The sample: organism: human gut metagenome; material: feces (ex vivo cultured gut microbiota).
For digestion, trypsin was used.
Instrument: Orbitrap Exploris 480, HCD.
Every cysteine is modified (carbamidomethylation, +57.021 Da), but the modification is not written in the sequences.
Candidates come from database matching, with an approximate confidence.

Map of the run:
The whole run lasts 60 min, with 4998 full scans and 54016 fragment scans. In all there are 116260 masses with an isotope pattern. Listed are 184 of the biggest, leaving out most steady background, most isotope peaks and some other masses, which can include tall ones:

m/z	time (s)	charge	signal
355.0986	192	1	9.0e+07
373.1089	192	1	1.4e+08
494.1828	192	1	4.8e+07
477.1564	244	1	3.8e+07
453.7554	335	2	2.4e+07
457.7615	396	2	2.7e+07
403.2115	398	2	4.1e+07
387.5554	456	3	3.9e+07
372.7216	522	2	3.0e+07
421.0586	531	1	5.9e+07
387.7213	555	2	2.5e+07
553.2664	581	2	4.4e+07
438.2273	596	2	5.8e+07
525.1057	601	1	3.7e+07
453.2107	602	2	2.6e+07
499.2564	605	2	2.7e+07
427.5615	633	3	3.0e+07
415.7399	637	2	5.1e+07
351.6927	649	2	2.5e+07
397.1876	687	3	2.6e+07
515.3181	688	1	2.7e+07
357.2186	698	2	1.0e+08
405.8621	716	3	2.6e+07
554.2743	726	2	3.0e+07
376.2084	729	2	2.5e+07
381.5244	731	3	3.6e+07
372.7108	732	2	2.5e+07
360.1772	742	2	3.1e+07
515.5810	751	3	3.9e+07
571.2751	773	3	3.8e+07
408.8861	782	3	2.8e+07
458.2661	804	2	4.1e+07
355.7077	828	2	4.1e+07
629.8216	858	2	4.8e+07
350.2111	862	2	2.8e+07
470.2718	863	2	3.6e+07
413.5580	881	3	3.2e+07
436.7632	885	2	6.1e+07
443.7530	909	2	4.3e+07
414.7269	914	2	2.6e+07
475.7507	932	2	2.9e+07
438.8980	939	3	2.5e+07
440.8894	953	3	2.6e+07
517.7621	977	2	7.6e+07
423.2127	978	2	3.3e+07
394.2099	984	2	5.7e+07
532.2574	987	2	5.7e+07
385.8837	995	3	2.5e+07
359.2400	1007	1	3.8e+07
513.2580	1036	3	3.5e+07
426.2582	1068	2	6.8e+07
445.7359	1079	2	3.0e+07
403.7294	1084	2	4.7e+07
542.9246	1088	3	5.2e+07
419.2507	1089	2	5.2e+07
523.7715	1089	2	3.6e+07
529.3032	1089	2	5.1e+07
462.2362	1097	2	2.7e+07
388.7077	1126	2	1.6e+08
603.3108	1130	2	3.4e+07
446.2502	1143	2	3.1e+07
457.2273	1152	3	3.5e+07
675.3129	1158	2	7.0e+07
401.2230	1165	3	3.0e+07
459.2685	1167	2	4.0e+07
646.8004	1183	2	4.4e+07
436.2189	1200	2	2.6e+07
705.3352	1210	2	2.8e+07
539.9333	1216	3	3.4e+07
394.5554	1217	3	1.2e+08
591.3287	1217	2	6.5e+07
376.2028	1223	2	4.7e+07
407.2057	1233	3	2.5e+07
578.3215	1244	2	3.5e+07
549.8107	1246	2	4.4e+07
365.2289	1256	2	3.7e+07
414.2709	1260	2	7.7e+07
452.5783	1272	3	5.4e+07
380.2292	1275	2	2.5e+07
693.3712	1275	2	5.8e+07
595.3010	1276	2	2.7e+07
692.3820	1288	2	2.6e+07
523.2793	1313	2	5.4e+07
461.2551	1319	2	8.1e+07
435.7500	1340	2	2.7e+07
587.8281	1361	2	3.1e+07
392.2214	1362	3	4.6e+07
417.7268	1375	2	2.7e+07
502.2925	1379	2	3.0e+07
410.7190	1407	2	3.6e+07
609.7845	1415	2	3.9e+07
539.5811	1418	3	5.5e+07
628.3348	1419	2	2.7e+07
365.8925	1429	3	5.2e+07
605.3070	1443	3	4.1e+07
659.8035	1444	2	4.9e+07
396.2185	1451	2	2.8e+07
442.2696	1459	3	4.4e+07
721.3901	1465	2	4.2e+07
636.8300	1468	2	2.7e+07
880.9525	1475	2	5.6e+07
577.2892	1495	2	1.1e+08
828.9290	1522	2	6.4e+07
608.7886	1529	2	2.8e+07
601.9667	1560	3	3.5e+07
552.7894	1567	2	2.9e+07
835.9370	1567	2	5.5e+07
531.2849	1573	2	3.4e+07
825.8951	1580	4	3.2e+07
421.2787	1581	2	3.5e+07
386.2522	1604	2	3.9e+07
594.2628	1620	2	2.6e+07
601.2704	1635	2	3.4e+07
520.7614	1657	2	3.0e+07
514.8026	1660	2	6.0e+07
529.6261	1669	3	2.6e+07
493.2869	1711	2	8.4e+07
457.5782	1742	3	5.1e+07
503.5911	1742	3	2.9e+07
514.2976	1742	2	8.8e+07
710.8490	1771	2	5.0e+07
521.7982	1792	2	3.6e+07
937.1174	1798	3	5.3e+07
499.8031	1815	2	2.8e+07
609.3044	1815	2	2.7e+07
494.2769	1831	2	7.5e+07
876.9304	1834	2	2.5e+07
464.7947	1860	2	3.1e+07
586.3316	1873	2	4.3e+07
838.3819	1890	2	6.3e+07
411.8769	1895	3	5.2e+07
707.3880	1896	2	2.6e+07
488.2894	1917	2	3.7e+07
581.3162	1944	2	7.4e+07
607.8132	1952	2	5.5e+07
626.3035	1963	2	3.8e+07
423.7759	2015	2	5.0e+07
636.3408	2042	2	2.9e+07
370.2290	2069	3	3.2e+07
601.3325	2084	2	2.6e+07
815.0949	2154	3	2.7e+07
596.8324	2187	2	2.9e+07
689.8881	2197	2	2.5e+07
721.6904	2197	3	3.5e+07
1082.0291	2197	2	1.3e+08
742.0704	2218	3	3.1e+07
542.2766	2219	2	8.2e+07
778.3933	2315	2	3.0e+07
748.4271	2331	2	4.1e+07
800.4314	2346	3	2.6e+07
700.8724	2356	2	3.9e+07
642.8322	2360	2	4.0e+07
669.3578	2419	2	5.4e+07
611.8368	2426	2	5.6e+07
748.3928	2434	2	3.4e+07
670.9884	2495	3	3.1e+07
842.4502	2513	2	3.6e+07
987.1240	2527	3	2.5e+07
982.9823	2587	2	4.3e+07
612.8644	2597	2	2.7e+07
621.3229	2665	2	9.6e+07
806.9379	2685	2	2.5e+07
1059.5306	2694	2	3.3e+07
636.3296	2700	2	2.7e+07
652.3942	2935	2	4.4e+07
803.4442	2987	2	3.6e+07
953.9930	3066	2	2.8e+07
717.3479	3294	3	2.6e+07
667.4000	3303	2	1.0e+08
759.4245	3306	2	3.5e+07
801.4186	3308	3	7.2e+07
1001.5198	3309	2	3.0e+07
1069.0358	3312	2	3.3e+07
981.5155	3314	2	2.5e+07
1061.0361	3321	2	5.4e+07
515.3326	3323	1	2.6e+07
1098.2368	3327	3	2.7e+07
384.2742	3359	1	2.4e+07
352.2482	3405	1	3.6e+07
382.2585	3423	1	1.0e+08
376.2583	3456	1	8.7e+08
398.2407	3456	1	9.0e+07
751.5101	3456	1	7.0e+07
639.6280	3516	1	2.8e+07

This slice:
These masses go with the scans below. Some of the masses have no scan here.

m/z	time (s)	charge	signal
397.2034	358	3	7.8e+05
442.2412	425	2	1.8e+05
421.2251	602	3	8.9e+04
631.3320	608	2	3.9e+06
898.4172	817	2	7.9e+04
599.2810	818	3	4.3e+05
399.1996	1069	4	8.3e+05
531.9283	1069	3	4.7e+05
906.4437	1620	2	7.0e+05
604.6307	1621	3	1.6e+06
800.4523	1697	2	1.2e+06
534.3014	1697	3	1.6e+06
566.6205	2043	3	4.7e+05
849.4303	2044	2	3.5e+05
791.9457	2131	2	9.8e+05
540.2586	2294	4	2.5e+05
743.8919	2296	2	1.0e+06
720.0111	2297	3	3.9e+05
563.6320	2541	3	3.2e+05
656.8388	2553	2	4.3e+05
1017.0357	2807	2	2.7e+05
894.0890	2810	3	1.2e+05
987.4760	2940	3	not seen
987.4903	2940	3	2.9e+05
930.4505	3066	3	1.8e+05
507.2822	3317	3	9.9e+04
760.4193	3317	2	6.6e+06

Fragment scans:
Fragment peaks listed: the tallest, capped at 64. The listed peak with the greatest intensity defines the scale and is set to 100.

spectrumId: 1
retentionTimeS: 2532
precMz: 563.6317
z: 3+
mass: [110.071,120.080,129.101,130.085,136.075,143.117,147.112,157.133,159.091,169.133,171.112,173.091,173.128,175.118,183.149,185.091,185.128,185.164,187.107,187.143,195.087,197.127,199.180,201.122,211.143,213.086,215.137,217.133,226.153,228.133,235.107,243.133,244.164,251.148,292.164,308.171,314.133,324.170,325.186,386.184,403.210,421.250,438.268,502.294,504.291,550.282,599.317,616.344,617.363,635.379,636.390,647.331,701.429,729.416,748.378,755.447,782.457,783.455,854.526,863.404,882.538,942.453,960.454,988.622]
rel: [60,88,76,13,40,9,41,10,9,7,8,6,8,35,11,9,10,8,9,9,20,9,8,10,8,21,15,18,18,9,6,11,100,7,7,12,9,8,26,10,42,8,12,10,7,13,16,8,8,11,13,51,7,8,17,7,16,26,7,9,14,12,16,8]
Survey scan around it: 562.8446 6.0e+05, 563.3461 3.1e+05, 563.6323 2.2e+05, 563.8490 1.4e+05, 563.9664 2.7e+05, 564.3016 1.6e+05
Top candidate: KYPLNLPDTPFPMR [0.99]
Assignments: 120.080 -> imm. F, 136.075 -> imm. Y, 175.118 -> y1, 292.164 -> b2, 314.133 -> internal PDT, 324.170 -> y5^2, 325.186 -> internal PLN, 386.184 -> y3-NH3, 403.210 -> y3, 438.268 -> internal PLNL, 502.294 -> b4, 550.282 -> y4, 599.317 -> b5-NH3, 616.344 -> b5, 647.331 -> y5, 701.429 -> a6, 729.416 -> b6, 748.378 -> y6, 863.404 -> y7, 942.453 -> y8-H2O, 960.454 -> y8

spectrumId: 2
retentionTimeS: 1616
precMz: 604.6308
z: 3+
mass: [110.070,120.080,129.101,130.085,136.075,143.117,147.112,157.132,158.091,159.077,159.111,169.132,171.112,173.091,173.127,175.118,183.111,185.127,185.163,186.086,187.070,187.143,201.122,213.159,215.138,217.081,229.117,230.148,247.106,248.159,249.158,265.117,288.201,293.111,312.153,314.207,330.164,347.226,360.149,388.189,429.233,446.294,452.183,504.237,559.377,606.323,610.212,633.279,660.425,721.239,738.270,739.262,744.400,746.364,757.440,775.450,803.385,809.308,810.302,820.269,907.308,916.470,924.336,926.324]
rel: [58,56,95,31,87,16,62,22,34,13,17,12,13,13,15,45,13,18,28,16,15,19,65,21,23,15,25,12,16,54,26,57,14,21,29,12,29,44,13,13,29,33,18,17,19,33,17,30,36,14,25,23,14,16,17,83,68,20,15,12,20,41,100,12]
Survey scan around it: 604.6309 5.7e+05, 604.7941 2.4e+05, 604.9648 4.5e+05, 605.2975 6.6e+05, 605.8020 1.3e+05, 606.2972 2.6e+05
Top candidate: NAEHNDGADIDTLVVTK [0.99]
Assignments: 110.070 -> imm. H, 129.101 -> y1-H2O, 130.085 -> y1-NH3, 147.112 -> y1, 158.091 -> a2, 186.086 -> b2, 215.138 -> y4-NH3^2, 230.148 -> y2-H2O, 248.159 -> y2, 312.153 -> internal IDT-H2O, 314.207 -> internal TLV, 330.164 -> internal IDT, 347.226 -> y3, 429.233 -> internal DTLV, 446.294 -> y4, 452.183 -> b4, 559.377 -> y5, 660.425 -> y6, 738.270 -> b7, 757.440 -> y7-H2O, 775.450 -> y7, 809.308 -> b8, 907.308 -> b9-NH3, 924.336 -> b9

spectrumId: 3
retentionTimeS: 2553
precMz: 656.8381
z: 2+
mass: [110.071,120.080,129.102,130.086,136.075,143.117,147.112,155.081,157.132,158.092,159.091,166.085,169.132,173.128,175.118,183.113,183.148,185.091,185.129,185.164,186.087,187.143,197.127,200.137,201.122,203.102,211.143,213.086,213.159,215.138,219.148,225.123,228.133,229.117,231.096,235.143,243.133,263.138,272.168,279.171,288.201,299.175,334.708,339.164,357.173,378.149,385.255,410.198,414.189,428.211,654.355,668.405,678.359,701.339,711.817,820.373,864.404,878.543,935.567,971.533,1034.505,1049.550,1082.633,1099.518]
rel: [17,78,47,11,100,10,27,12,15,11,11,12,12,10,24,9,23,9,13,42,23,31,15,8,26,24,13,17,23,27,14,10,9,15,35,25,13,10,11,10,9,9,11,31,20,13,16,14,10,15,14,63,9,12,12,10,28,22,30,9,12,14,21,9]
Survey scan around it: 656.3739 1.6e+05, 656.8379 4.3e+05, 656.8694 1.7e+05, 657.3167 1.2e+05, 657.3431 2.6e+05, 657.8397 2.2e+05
Top candidate: VFNFCTIVNAK [0.60]
Assignments: 120.080 -> imm. F, 129.102 -> y1-H2O, 130.086 -> y1-NH3, 147.112 -> y1, 200.137 -> y2-H2O, 201.122 -> y2-NH3, 219.148 -> a2, 864.404 -> b7-H2O

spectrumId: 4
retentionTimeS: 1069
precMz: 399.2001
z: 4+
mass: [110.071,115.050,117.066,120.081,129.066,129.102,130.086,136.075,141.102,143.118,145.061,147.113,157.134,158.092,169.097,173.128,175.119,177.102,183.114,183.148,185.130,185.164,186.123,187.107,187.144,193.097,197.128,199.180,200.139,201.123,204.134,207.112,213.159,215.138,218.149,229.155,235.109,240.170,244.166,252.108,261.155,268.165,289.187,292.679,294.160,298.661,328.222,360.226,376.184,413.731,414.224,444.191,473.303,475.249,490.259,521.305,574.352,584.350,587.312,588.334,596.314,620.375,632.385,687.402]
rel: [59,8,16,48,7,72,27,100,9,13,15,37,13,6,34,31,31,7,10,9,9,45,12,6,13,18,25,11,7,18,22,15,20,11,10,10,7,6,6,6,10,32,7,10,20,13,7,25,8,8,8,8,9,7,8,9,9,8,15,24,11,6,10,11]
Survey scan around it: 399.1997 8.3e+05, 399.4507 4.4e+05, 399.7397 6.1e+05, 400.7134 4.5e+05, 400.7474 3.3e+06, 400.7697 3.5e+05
Top candidate: SGGGSGHEPAHVGFIGK [0.85]
Assignments: 110.071 -> imm. H, 117.066 -> a2, 120.081 -> imm. F, 129.102 -> y1-H2O, 130.086 -> y1-NH3, 145.061 -> b2, 147.113 -> y1, 186.123 -> y2-H2O, 187.107 -> y2-NH3, 204.134 -> y2, 261.155 -> y5^2, 521.305 -> y5, 587.312 -> y11-H2O^2, 596.314 -> y11^2, 620.375 -> y6

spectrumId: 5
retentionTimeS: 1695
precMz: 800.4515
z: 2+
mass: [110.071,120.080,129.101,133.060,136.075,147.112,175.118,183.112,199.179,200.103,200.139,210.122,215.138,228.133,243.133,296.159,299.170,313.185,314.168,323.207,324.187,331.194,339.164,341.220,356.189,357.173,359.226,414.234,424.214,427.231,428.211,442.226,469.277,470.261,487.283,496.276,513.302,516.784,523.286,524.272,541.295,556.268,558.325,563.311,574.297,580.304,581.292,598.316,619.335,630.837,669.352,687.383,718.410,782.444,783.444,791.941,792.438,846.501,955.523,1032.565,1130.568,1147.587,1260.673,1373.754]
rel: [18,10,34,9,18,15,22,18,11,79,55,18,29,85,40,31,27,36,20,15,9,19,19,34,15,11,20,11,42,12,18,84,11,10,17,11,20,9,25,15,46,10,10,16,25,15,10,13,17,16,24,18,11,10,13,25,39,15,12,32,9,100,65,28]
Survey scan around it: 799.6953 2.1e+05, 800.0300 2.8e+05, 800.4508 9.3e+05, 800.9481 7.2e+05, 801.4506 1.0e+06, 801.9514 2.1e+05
Top candidate: QVIINGEKVTITER [0.90]
Assignments: 175.118 -> y1, 200.139 -> a2, 210.122 -> b2-H2O, 228.133 -> b2, 323.207 -> b3-H2O, 324.187 -> b3-NH3, 341.220 -> b3, 414.234 -> internal GEKV, 516.784 -> y9^2, 619.335 -> y5, 718.410 -> y6, 791.941 -> prec-NH3^2, 792.438 -> prec-NH3^2 M+1, 846.501 -> y7, 1032.565 -> y9

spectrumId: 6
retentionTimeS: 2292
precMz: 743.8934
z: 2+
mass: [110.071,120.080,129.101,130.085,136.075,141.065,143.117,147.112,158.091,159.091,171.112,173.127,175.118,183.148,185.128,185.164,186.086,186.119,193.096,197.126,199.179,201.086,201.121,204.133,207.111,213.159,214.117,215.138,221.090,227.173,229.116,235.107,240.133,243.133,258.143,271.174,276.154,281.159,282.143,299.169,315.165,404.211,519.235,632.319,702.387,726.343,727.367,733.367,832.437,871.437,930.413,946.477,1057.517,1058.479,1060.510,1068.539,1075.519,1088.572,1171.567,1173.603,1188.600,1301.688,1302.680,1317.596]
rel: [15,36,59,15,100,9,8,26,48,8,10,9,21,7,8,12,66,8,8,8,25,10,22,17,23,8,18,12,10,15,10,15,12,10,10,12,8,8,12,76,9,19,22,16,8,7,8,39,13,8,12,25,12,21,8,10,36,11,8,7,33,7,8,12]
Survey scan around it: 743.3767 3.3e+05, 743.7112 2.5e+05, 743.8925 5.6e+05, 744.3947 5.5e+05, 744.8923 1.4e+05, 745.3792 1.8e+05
Top candidate: NALLENVTLDAEGK [0.99]
Assignments: 129.101 -> y1-H2O, 130.085 -> y1-NH3, 147.112 -> y1, 158.091 -> a2, 173.127 -> internal VT-CO, 185.128 -> internal AL, 186.086 -> b2, 197.126 -> internal TL-H2O, 199.179 -> internal LL-CO, 201.086 -> internal AE, 201.121 -> internal VT, 204.133 -> y2, 214.117 -> internal NV, 215.138 -> internal TL, 227.173 -> internal LL, 229.116 -> internal LD, 243.133 -> internal LE, 271.174 -> a3, 281.159 -> b3-H2O, 282.143 -> b3-NH3, 299.169 -> b3, 315.165 -> y3-H2O, 404.211 -> y4, 519.235 -> y5, 632.319 -> y6, 733.367 -> y7, 832.437 -> y8, 946.477 -> y9, 1057.517 -> y10-H2O, 1075.519 -> y10, 1171.567 -> y11-NH3, 1188.600 -> y11, 1301.688 -> y12, 1302.680 -> y12 M+1

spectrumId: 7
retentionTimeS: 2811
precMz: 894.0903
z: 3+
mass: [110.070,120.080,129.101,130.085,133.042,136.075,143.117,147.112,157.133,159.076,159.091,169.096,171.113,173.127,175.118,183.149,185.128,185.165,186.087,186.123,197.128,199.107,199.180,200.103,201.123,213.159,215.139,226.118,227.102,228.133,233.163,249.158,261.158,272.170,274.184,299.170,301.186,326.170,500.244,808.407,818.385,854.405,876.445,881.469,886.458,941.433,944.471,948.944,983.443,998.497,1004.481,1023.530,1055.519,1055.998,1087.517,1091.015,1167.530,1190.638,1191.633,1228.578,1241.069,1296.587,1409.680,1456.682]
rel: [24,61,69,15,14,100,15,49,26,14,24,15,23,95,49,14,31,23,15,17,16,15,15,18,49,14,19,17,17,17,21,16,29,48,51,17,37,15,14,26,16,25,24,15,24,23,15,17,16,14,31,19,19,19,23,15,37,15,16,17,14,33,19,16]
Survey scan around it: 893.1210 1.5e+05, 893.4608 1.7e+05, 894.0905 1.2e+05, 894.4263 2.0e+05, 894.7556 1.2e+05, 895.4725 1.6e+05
Top candidate: SIGNQADVNAETALEYWEGDKDVR [0.90]
Assignments: 136.075 -> imm. Y, 159.091 -> imm. W, 173.127 -> a2, 175.118 -> y1, 201.123 -> b2, 274.184 -> y2, 500.244 -> b5, 818.385 -> y7, 1004.481 -> y8, 1091.015 -> y19^2, 1167.530 -> y9, 1296.587 -> y10, 1409.680 -> y11

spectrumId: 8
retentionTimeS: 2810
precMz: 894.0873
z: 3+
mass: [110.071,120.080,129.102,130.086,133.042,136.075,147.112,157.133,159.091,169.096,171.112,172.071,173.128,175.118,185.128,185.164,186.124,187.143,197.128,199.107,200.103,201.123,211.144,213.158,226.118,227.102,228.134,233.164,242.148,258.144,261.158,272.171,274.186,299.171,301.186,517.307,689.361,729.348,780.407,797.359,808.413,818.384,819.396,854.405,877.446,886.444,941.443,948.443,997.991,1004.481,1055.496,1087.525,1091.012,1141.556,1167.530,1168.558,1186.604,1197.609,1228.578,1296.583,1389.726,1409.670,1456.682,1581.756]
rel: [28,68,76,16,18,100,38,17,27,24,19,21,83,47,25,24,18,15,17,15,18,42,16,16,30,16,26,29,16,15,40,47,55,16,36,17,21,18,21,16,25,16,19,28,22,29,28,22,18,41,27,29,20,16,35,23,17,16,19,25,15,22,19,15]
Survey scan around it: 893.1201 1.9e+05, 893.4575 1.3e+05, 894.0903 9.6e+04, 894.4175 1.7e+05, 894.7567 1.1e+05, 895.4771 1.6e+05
Same precursor as scan 7 and at about the same time. Shared peaks include that scan's y1, y2, y7, y8, y9, y10, y11 and y19^2.
Top candidate: SIGNQADVNAETALEYWEGDKDVR [0.99]
Assignments: 136.075 -> imm. Y, 159.091 -> imm. W, 173.128 -> a2, 175.118 -> y1, 201.123 -> b2, 258.144 -> b3, 274.186 -> y2, 517.307 -> y4, 689.361 -> y6, 818.384 -> y7, 948.443 -> y16^2, 997.991 -> y17^2, 1004.481 -> y8, 1055.496 -> y18^2, 1091.012 -> y19^2, 1167.530 -> y9, 1296.583 -> y10, 1409.670 -> y11, 1581.756 -> y13

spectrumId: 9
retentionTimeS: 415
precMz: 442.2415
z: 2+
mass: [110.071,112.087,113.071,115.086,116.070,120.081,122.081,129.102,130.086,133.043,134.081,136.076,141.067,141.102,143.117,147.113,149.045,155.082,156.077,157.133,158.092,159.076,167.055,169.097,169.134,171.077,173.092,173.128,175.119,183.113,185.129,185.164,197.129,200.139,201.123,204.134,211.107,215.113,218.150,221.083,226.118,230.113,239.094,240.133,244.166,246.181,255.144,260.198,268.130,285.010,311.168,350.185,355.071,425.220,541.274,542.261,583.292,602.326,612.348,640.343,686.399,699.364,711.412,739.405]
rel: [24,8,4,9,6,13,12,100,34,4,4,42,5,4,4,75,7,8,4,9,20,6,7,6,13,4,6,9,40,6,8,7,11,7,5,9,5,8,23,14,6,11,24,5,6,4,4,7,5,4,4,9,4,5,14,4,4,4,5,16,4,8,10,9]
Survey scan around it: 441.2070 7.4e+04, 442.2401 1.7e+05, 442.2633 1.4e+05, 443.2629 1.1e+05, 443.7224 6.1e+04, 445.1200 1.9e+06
Top candidate: unidentified

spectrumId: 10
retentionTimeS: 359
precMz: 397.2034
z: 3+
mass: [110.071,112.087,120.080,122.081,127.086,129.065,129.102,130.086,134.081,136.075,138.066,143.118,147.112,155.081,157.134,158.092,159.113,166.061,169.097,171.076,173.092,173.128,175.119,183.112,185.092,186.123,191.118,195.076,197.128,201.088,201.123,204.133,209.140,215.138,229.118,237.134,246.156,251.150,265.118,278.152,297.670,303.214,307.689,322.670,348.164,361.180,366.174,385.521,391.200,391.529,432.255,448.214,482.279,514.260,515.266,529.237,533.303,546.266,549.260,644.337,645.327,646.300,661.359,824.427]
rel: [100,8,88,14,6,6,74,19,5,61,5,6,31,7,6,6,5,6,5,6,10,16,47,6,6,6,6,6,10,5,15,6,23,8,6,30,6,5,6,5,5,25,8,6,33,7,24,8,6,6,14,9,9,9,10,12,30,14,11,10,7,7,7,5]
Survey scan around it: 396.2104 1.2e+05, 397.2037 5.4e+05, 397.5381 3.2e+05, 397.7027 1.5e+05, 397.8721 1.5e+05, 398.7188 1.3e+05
Top candidate: HVEYQTEKR [0.99]
Assignments: 110.071 -> imm. H, 112.087 -> imm. R-NH3, 136.075 -> imm. Y, 158.092 -> y1-NH3, 175.119 -> y1, 201.123 -> internal VE-CO, 209.140 -> a2, 229.118 -> internal VE, 237.134 -> b2, 303.214 -> y2, 322.670 -> y5-NH3^2, 348.164 -> b3-H2O, 366.174 -> b3, 391.200 -> prec-H2O^3, 391.529 -> prec-NH3^3, 432.255 -> y3, 529.237 -> b4, 533.303 -> y4, 644.337 -> y5-NH3, 661.359 -> y5, 824.427 -> y6

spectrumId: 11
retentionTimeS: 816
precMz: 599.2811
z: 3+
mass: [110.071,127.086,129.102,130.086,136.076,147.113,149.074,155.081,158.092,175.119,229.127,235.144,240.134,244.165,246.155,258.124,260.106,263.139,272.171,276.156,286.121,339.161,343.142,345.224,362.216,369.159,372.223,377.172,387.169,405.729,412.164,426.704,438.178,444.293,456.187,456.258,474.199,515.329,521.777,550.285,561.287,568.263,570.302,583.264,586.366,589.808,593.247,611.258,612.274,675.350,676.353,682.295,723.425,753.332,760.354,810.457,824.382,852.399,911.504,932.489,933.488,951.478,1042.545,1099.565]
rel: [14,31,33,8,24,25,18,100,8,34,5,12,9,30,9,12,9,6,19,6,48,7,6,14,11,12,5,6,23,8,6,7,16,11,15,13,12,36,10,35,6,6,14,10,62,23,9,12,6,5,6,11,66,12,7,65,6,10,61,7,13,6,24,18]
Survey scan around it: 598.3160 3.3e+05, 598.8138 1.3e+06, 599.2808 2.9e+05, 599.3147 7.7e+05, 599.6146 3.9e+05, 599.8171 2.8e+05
Top candidate: MQQNAENNAKVEYEK [0.90]
Assignments: 129.102 -> y1-H2O, 130.086 -> y1-NH3, 136.076 -> imm. Y, 147.113 -> y1, 260.106 -> b2, 276.156 -> y2, 568.263 -> y4, 760.354 -> y13-NH3^2, 824.382 -> y14-NH3^2

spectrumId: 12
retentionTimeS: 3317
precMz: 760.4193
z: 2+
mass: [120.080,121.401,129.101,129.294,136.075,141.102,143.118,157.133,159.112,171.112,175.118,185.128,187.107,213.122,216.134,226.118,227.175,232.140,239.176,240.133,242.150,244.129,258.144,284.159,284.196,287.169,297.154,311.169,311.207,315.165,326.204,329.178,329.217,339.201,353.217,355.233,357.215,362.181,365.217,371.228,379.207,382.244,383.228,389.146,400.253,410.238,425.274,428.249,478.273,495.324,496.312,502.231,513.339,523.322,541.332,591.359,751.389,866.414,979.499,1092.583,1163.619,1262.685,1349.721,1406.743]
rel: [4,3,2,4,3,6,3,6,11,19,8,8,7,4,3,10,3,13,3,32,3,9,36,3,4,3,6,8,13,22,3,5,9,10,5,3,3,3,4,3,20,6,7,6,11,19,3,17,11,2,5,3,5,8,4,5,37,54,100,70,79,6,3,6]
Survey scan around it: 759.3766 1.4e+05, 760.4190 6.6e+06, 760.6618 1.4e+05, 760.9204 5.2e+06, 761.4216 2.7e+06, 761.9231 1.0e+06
Top candidate: LGSVAILDCLVFGR [0.99]
Assignments: 120.080 -> imm. F, 143.118 -> a2, 157.133 -> internal AI-CO, 159.112 -> internal SV-CO, 171.112 -> b2, 175.118 -> y1, 185.128 -> internal AI, 187.107 -> internal SV, 226.118 -> internal GSV-H2O, 227.175 -> internal IL, 232.140 -> y2, 240.133 -> b3-H2O, 244.129 -> internal GSV, 258.144 -> b3, 284.196 -> internal VAI, 315.165 -> internal GSVA, 329.217 -> a4, 339.201 -> b4-H2O, 357.215 -> b4, 362.181 -> y3-NH3, 371.228 -> internal SVAI, 379.207 -> y3, 389.146 -> internal LDC, 400.253 -> a5, 410.238 -> b5-H2O, 428.249 -> b5, 478.273 -> y4, 502.231 -> internal ILDC, 513.339 -> a6, 523.322 -> b6-H2O, 541.332 -> b6, 591.359 -> y5, 751.389 -> y6, 866.414 -> y7, 979.499 -> y8, 1092.583 -> y9, 1163.619 -> y10, 1262.685 -> y11, 1349.721 -> y12, 1406.743 -> y13

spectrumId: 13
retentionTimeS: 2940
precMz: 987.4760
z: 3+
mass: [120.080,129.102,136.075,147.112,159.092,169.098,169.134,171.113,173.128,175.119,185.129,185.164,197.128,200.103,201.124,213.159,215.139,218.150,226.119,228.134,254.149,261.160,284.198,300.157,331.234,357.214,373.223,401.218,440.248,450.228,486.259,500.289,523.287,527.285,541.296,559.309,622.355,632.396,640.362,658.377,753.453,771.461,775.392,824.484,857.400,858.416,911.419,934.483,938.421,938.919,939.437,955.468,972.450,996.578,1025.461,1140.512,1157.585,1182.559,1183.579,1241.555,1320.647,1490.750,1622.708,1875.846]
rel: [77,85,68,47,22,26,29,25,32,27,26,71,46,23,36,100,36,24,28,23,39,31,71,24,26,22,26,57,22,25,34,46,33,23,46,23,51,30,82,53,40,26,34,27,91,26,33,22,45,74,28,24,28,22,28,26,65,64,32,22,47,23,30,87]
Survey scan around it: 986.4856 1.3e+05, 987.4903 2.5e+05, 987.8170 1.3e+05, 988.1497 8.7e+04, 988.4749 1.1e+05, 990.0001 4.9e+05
Top candidate: VLASDVPVGFVPGVAFYTDNPEVNHCR at M+1 [0.90]
Assignments: 120.080 -> imm. F, 136.075 -> imm. Y, 175.119 -> y1, 185.164 -> a2, 213.159 -> b2, 228.134 -> internal GVA, 254.149 -> internal PVG, 284.198 -> b3, 401.218 -> internal PVGF, 486.259 -> b5, 500.289 -> internal PVGFV, 911.419 -> y7, 938.421 -> y16^2, 938.919 -> y16^2 M+1, 1025.461 -> y8, 1622.708 -> y13, 1875.846 -> y16

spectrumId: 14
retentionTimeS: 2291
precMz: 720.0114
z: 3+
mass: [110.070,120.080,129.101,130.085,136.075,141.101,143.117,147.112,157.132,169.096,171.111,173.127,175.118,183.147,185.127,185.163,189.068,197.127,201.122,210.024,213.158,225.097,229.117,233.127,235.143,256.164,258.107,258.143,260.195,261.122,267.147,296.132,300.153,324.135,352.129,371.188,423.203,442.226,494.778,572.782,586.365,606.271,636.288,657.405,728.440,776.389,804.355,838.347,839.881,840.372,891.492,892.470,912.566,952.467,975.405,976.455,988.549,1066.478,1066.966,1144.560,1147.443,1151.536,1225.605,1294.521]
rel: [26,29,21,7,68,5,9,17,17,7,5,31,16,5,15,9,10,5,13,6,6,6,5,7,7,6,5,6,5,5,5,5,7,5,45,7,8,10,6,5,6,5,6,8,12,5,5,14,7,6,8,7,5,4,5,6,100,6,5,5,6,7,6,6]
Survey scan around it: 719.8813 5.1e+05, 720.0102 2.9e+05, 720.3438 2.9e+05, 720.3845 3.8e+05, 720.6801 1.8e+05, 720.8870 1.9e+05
Top candidate: ALASHALSIFGDHSDVMACR [0.99]
Assignments: 110.070 -> imm. H, 120.080 -> imm. F, 157.132 -> a2, 175.118 -> y1, 185.127 -> b2, 256.164 -> b3, 267.147 -> b6-H2O^2, 296.132 -> internal ASH, 636.288 -> y5, 804.355 -> y14^2, 838.347 -> y7, 839.881 -> y15^2, 975.405 -> y8, 1147.443 -> y10, 1294.521 -> y11

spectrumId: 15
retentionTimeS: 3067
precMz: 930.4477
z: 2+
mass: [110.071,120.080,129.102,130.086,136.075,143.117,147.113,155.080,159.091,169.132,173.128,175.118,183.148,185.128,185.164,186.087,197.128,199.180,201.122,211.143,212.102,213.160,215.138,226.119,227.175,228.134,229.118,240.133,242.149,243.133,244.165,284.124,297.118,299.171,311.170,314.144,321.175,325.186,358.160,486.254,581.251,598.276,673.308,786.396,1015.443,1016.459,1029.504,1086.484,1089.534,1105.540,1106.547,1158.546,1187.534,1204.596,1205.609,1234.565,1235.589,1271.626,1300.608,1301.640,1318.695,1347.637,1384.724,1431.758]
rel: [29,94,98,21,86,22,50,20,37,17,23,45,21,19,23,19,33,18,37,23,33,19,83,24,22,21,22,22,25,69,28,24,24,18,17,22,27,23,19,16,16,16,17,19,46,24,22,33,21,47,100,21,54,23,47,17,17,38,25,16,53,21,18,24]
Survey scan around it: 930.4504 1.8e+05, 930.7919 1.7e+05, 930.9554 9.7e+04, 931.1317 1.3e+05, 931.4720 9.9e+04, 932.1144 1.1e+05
Top candidate: unassigned

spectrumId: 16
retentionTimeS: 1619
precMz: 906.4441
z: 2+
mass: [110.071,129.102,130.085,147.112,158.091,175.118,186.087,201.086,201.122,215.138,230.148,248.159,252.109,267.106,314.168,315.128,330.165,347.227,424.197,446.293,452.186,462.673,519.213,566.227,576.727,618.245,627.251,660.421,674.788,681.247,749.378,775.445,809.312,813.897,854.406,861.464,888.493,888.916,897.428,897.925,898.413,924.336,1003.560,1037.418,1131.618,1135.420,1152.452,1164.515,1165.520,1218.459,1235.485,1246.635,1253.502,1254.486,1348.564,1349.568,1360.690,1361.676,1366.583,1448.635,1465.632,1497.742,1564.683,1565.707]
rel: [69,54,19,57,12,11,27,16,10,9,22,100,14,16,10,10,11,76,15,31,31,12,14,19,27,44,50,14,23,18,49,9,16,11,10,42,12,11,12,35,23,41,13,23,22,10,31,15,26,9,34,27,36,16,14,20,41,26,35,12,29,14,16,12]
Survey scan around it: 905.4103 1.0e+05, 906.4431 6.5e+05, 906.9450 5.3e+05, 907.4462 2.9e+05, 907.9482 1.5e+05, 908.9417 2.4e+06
Same neutral mass as scan 2, at another charge and at about the same time. Shared peaks include scan 2's b8, b9, y1, y2, y3, y4, y6 and y7.
Top candidate: NAEHNDGADIDTLVVTK [0.99]
Assignments: 110.071 -> imm. H, 129.102 -> y1-H2O, 130.085 -> y1-NH3, 147.112 -> y1, 158.091 -> a2, 186.087 -> b2, 201.086 -> internal AE, 201.122 -> internal VT, 215.138 -> internal TL, 230.148 -> y2-H2O, 248.159 -> y2, 252.109 -> internal HN, 267.106 -> internal EH, 315.128 -> b3, 330.165 -> internal IDT, 347.227 -> y3, 446.293 -> y4, 452.186 -> b4, 462.673 -> b9^2, 519.213 -> b10^2, 566.227 -> b5, 576.727 -> b11^2, 618.245 -> b12-H2O^2, 627.251 -> b12^2, 660.421 -> y6, 674.788 -> b13-H2O^2, 681.247 -> b6, 749.378 -> y14^2, 775.445 -> y7, 809.312 -> b8, 813.897 -> y15^2, 897.428 -> prec-H2O^2, 897.925 -> prec-NH3^2, 924.336 -> b9, 1003.560 -> y9, 1037.418 -> b10, 1131.618 -> y11, 1135.420 -> b11-NH3, 1152.452 -> b11, 1235.485 -> b12-H2O, 1246.635 -> y12, 1253.502 -> b12, 1348.564 -> b13-H2O, 1349.568 -> b13-H2O M+1, 1360.690 -> y13, 1366.583 -> b13, 1448.635 -> b14-NH3, 1465.632 -> b14, 1497.742 -> y14

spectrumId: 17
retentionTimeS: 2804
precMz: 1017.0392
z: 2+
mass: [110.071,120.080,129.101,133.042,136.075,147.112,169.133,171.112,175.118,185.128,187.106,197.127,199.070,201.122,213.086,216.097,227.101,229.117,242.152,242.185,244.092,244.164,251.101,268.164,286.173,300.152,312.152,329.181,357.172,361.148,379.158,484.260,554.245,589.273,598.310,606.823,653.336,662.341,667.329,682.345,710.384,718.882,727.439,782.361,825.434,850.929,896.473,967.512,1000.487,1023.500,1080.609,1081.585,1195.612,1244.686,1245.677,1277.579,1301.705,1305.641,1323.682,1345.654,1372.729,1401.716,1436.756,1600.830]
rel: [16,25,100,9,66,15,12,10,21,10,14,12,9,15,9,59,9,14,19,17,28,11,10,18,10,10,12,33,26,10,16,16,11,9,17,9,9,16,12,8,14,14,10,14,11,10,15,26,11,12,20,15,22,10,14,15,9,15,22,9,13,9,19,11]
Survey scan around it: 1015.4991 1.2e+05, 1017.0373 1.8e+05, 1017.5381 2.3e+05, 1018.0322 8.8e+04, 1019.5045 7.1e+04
Top candidate: ATLKPEGQAALDQLYSQLS [0.75]
Assignments: 136.075 -> imm. Y, 201.122 -> y2-H2O, 268.164 -> b3-H2O, 286.173 -> b3, 300.152 -> internal ALD, 329.181 -> y3-H2O, 357.172 -> internal LDQ, 361.148 -> internal YSQ-H2O, 379.158 -> internal YSQ, 484.260 -> b10^2, 598.310 -> b12^2, 653.336 -> b13-H2O^2, 662.341 -> b13^2, 718.882 -> b14^2, 825.434 -> b8, 896.473 -> b9, 967.512 -> b10, 1080.609 -> b11, 1195.612 -> b12, 1305.641 -> b13-H2O, 1323.682 -> b13, 1436.756 -> b14

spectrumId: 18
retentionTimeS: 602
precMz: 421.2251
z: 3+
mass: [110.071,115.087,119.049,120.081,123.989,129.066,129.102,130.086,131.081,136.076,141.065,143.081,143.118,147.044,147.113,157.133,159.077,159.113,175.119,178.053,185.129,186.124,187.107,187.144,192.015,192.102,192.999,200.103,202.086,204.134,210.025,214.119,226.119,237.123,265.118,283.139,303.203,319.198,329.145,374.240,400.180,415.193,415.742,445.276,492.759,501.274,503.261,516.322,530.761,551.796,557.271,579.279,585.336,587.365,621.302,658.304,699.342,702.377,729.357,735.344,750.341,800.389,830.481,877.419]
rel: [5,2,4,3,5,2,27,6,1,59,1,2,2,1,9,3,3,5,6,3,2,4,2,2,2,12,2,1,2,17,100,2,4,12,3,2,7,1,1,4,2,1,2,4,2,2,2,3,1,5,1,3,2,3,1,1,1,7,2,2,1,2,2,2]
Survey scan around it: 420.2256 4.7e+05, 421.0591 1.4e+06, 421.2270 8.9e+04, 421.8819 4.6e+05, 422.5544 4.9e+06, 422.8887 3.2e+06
Top candidate: LAQTINADCKK [0.90]
Assignments: 129.102 -> y1-H2O, 130.086 -> y1-NH3, 147.113 -> y1, 157.133 -> a2, 185.129 -> b2, 530.761 -> y9-NH3^2, 621.302 -> y5, 735.344 -> y6

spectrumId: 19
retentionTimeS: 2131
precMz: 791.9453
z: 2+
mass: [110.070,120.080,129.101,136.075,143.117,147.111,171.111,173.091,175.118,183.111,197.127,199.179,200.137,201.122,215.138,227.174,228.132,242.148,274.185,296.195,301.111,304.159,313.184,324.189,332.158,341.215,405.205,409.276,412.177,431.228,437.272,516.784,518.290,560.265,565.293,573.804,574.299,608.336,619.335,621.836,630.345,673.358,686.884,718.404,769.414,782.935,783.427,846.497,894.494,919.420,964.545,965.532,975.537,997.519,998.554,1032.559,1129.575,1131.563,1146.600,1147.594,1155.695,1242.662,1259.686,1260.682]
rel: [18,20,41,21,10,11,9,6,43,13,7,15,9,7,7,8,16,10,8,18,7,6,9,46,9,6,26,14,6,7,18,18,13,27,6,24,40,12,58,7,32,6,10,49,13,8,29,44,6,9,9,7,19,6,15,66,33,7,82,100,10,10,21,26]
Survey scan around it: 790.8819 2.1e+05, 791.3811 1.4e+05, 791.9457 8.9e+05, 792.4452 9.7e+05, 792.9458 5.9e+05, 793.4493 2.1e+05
Compared with scan 5, this peptide measures about 17.01 Da lighter. The peaks in common include scan 5's y1, y5, y6, y7, y9 and y9^2.
Top candidate: (pyro)-QVIINGEKVTITER [0.99]
Assignments: 175.118 -> y1, 183.111 -> a2, 197.127 -> internal TI-H2O, 199.179 -> internal II-CO, 200.137 -> internal IN-CO, 201.122 -> internal VT, 215.138 -> internal TI, 227.174 -> internal II, 228.132 -> internal IN, 296.195 -> a3, 301.111 -> internal NGE, 304.159 -> y2, 324.189 -> b3, 341.215 -> internal IIN, 405.205 -> y3, 409.276 -> a4, 437.272 -> b4, 516.784 -> y9^2, 518.290 -> y4, 565.293 -> y10-NH3^2, 573.804 -> y10^2, 608.336 -> b6, 619.335 -> y5, 621.836 -> y11-NH3^2, 630.345 -> y11^2, 686.884 -> y12^2, 718.404 -> y6, 782.935 -> prec-H2O^2, 783.427 -> prec-NH3^2, 846.497 -> y7, 964.545 -> b9, 975.537 -> y8, 1032.559 -> y9, 1129.575 -> y10-NH3, 1146.600 -> y10, 1147.594 -> y10 M+1, 1242.662 -> y11-NH3, 1259.686 -> y11, 1260.682 -> y11 M+1

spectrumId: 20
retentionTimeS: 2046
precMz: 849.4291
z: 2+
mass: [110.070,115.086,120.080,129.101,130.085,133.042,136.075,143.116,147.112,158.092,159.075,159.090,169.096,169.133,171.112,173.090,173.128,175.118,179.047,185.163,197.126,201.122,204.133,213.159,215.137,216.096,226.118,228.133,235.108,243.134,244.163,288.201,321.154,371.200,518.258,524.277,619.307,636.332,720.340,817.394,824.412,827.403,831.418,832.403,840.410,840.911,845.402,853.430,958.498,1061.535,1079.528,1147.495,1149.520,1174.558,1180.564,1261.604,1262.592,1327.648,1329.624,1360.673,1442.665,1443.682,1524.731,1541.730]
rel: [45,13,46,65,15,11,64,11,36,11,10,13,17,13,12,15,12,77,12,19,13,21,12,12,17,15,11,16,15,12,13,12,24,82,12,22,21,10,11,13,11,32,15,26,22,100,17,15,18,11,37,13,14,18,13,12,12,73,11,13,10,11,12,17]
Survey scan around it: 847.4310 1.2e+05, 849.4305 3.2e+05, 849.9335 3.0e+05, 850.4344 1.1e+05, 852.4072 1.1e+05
Top candidate: RVDFTPEISESVYR [0.99]
Assignments: 120.080 -> imm. F, 136.075 -> imm. Y, 158.092 -> y1-NH3, 173.128 -> internal IS-CO, 175.118 -> y1, 201.122 -> internal IS, 321.154 -> y2-NH3, 371.200 -> b3, 518.258 -> b4, 524.277 -> y4, 619.307 -> b5, 827.403 -> b7-H2O, 840.410 -> prec-H2O^2, 840.911 -> prec-NH3^2, 845.402 -> b7, 853.430 -> y7, 958.498 -> b8, 1061.535 -> y9-H2O, 1079.528 -> y9, 1174.558 -> b10, 1180.564 -> y10, 1261.604 -> b11, 1327.648 -> y11, 1360.673 -> b12, 1442.665 -> y12, 1524.731 -> y13-NH3, 1541.730 -> y13

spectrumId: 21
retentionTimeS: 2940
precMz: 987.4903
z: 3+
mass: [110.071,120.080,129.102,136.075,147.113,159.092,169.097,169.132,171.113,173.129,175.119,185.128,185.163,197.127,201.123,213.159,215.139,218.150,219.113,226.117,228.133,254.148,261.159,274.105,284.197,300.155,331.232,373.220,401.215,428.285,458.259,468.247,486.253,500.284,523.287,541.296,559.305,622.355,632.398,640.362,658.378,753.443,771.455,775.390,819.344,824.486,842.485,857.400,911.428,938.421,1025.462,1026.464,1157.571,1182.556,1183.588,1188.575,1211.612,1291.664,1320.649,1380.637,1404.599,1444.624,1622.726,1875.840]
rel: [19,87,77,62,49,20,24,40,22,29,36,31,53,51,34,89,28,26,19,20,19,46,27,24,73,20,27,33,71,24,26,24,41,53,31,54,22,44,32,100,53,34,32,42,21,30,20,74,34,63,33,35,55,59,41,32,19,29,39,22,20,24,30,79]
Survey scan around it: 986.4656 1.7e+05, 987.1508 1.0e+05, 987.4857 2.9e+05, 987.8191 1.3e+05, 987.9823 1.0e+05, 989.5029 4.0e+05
Top candidate: VLASDVPVGFVPGVAFYTDNPEVNHCR at M+1 [0.90]
Assignments: 110.071 -> imm. H, 120.080 -> imm. F, 136.075 -> imm. Y, 175.119 -> y1, 185.163 -> a2, 213.159 -> b2, 228.133 -> internal GVA, 254.148 -> internal PVG, 274.105 -> internal ASD, 284.197 -> b3, 401.215 -> internal PVGF, 458.259 -> a5, 468.247 -> b5-H2O, 486.253 -> b5, 500.284 -> internal PVGFV, 911.428 -> y7, 938.421 -> y16^2, 1025.462 -> y8, 1026.464 -> y8 M+1, 1404.599 -> y11, 1622.726 -> y13, 1875.840 -> y16

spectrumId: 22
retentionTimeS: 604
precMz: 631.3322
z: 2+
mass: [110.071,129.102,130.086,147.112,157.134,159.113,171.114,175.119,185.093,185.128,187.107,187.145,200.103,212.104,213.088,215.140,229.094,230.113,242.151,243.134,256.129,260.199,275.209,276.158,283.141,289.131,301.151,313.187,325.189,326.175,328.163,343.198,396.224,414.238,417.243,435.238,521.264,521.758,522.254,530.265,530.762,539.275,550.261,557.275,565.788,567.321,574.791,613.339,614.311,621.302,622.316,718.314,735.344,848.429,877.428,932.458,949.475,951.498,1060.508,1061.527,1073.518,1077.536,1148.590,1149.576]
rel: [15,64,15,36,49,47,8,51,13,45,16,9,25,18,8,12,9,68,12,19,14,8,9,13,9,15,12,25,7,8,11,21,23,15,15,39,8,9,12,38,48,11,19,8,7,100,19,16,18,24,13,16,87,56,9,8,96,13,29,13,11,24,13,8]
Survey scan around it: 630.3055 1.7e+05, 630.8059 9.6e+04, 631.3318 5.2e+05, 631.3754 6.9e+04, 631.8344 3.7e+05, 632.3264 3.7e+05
Same neutral mass as scan 18, at another charge and at about the same time. Shared peaks include scan 18's b2, y1, y5 and y6.
Top candidate: LAQTINADCKK [0.99]
Assignments: 129.102 -> y1-H2O, 130.086 -> y1-NH3, 147.112 -> y1, 157.134 -> a2, 185.128 -> b2, 187.145 -> internal TI-CO, 200.103 -> internal AQ, 212.104 -> internal QT-H2O, 215.140 -> internal TI, 230.113 -> internal QT, 275.209 -> y2, 283.141 -> internal AQT-H2O, 289.131 -> internal CK, 301.151 -> internal AQT, 313.187 -> b3, 325.189 -> internal QTI-H2O, 343.198 -> internal QTI, 396.224 -> b4-H2O, 414.238 -> b4, 435.238 -> y3, 530.265 -> y9-H2O^2, 530.762 -> y9-NH3^2, 539.275 -> y9^2, 550.261 -> y4, 565.788 -> y10-H2O^2, 574.791 -> y10^2, 621.302 -> y5, 718.314 -> y6-NH3, 735.344 -> y6, 848.429 -> y7, 932.458 -> y8-NH3, 949.475 -> y8, 1060.508 -> y9-NH3, 1077.536 -> y9

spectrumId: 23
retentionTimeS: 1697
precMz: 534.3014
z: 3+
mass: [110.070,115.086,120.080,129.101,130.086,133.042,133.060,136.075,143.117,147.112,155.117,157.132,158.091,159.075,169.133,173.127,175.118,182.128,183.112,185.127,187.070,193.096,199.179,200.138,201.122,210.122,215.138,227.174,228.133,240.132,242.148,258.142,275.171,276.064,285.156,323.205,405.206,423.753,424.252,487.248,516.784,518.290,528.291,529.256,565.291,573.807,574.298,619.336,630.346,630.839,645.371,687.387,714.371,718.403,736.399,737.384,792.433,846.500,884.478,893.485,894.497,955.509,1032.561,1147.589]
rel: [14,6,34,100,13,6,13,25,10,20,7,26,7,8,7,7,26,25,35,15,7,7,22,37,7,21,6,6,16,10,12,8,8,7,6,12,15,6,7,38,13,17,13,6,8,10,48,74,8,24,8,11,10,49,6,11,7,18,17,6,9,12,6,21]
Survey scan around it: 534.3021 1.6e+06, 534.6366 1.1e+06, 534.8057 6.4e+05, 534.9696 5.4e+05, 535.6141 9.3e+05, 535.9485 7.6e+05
Relative to scan 5, the neutral mass is about 0.99 Da heavier. Recurring here: scan 5's b2, y1, y5, y6, y7, y9 and y9^2.
Top candidate: QVIIN(deam)GEKVTITER [0.99]
Assignments: 158.091 -> y1-NH3, 159.075 -> internal GE-CO, 173.127 -> internal VT-CO, 175.118 -> y1, 183.112 -> internal VT-H2O, 187.070 -> internal GE, 199.179 -> internal II-CO, 200.138 -> a2, 201.122 -> internal VT, 210.122 -> b2-H2O, 215.138 -> internal TI, 227.174 -> internal II, 228.133 -> b2, 240.132 -> internal EK-H2O, 258.142 -> internal EK, 323.205 -> b3-H2O, 405.206 -> y3, 423.753 -> y7^2, 424.252 -> y7^2 M+1, 516.784 -> y9^2, 518.290 -> y4, 528.291 -> prec-H2O^3, 565.291 -> y10-H2O^2, 574.298 -> y10^2, 619.336 -> y5, 630.839 -> y11^2, 687.387 -> y12^2, 718.403 -> y6, 737.384 -> b7-H2O, 846.500 -> y7, 1032.561 -> y9, 1147.589 -> y10

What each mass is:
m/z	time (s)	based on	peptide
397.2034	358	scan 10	HVEYQTEKR
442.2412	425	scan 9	unlabelled
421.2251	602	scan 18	LAQTINADCKK
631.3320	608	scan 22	LAQTINADCKK
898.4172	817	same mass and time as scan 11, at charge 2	MQQNAENNAKVEYEK
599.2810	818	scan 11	MQQNAENNAKVEYEK
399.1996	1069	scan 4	SGGGSGHEPAHVGFIGK
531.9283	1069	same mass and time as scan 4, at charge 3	SGGGSGHEPAHVGFIGK
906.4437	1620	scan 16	NAEHNDGADIDTLVVTK
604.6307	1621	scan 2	NAEHNDGADIDTLVVTK
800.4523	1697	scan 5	QVIINGEKVTITER
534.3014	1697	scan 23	QVIIN(deam)GEKVTITER
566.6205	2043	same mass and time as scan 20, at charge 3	RVDFTPEISESVYR
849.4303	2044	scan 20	RVDFTPEISESVYR
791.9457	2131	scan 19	(pyro)-QVIINGEKVTITER
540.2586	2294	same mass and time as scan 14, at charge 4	ALASHALSIFGDHSDVMACR
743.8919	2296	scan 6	NALLENVTLDAEGK
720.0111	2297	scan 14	ALASHALSIFGDHSDVMACR
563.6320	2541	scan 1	KYPLNLPDTPFPMR
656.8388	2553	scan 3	VFNFCTIVNAK (uncertain)
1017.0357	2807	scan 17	ATLKPEGQAALDQLYSQLS (uncertain)
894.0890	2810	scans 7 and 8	SIGNQADVNAETALEYWEGDKDVR
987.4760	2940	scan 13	VLASDVPVGFVPGVAFYTDNPEVNHCR at M+1
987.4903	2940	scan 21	VLASDVPVGFVPGVAFYTDNPEVNHCR at M+1
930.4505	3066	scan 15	unlabelled
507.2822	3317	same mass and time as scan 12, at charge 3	LGSVAILDCLVFGR
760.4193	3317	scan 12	LGSVAILDCLVFGR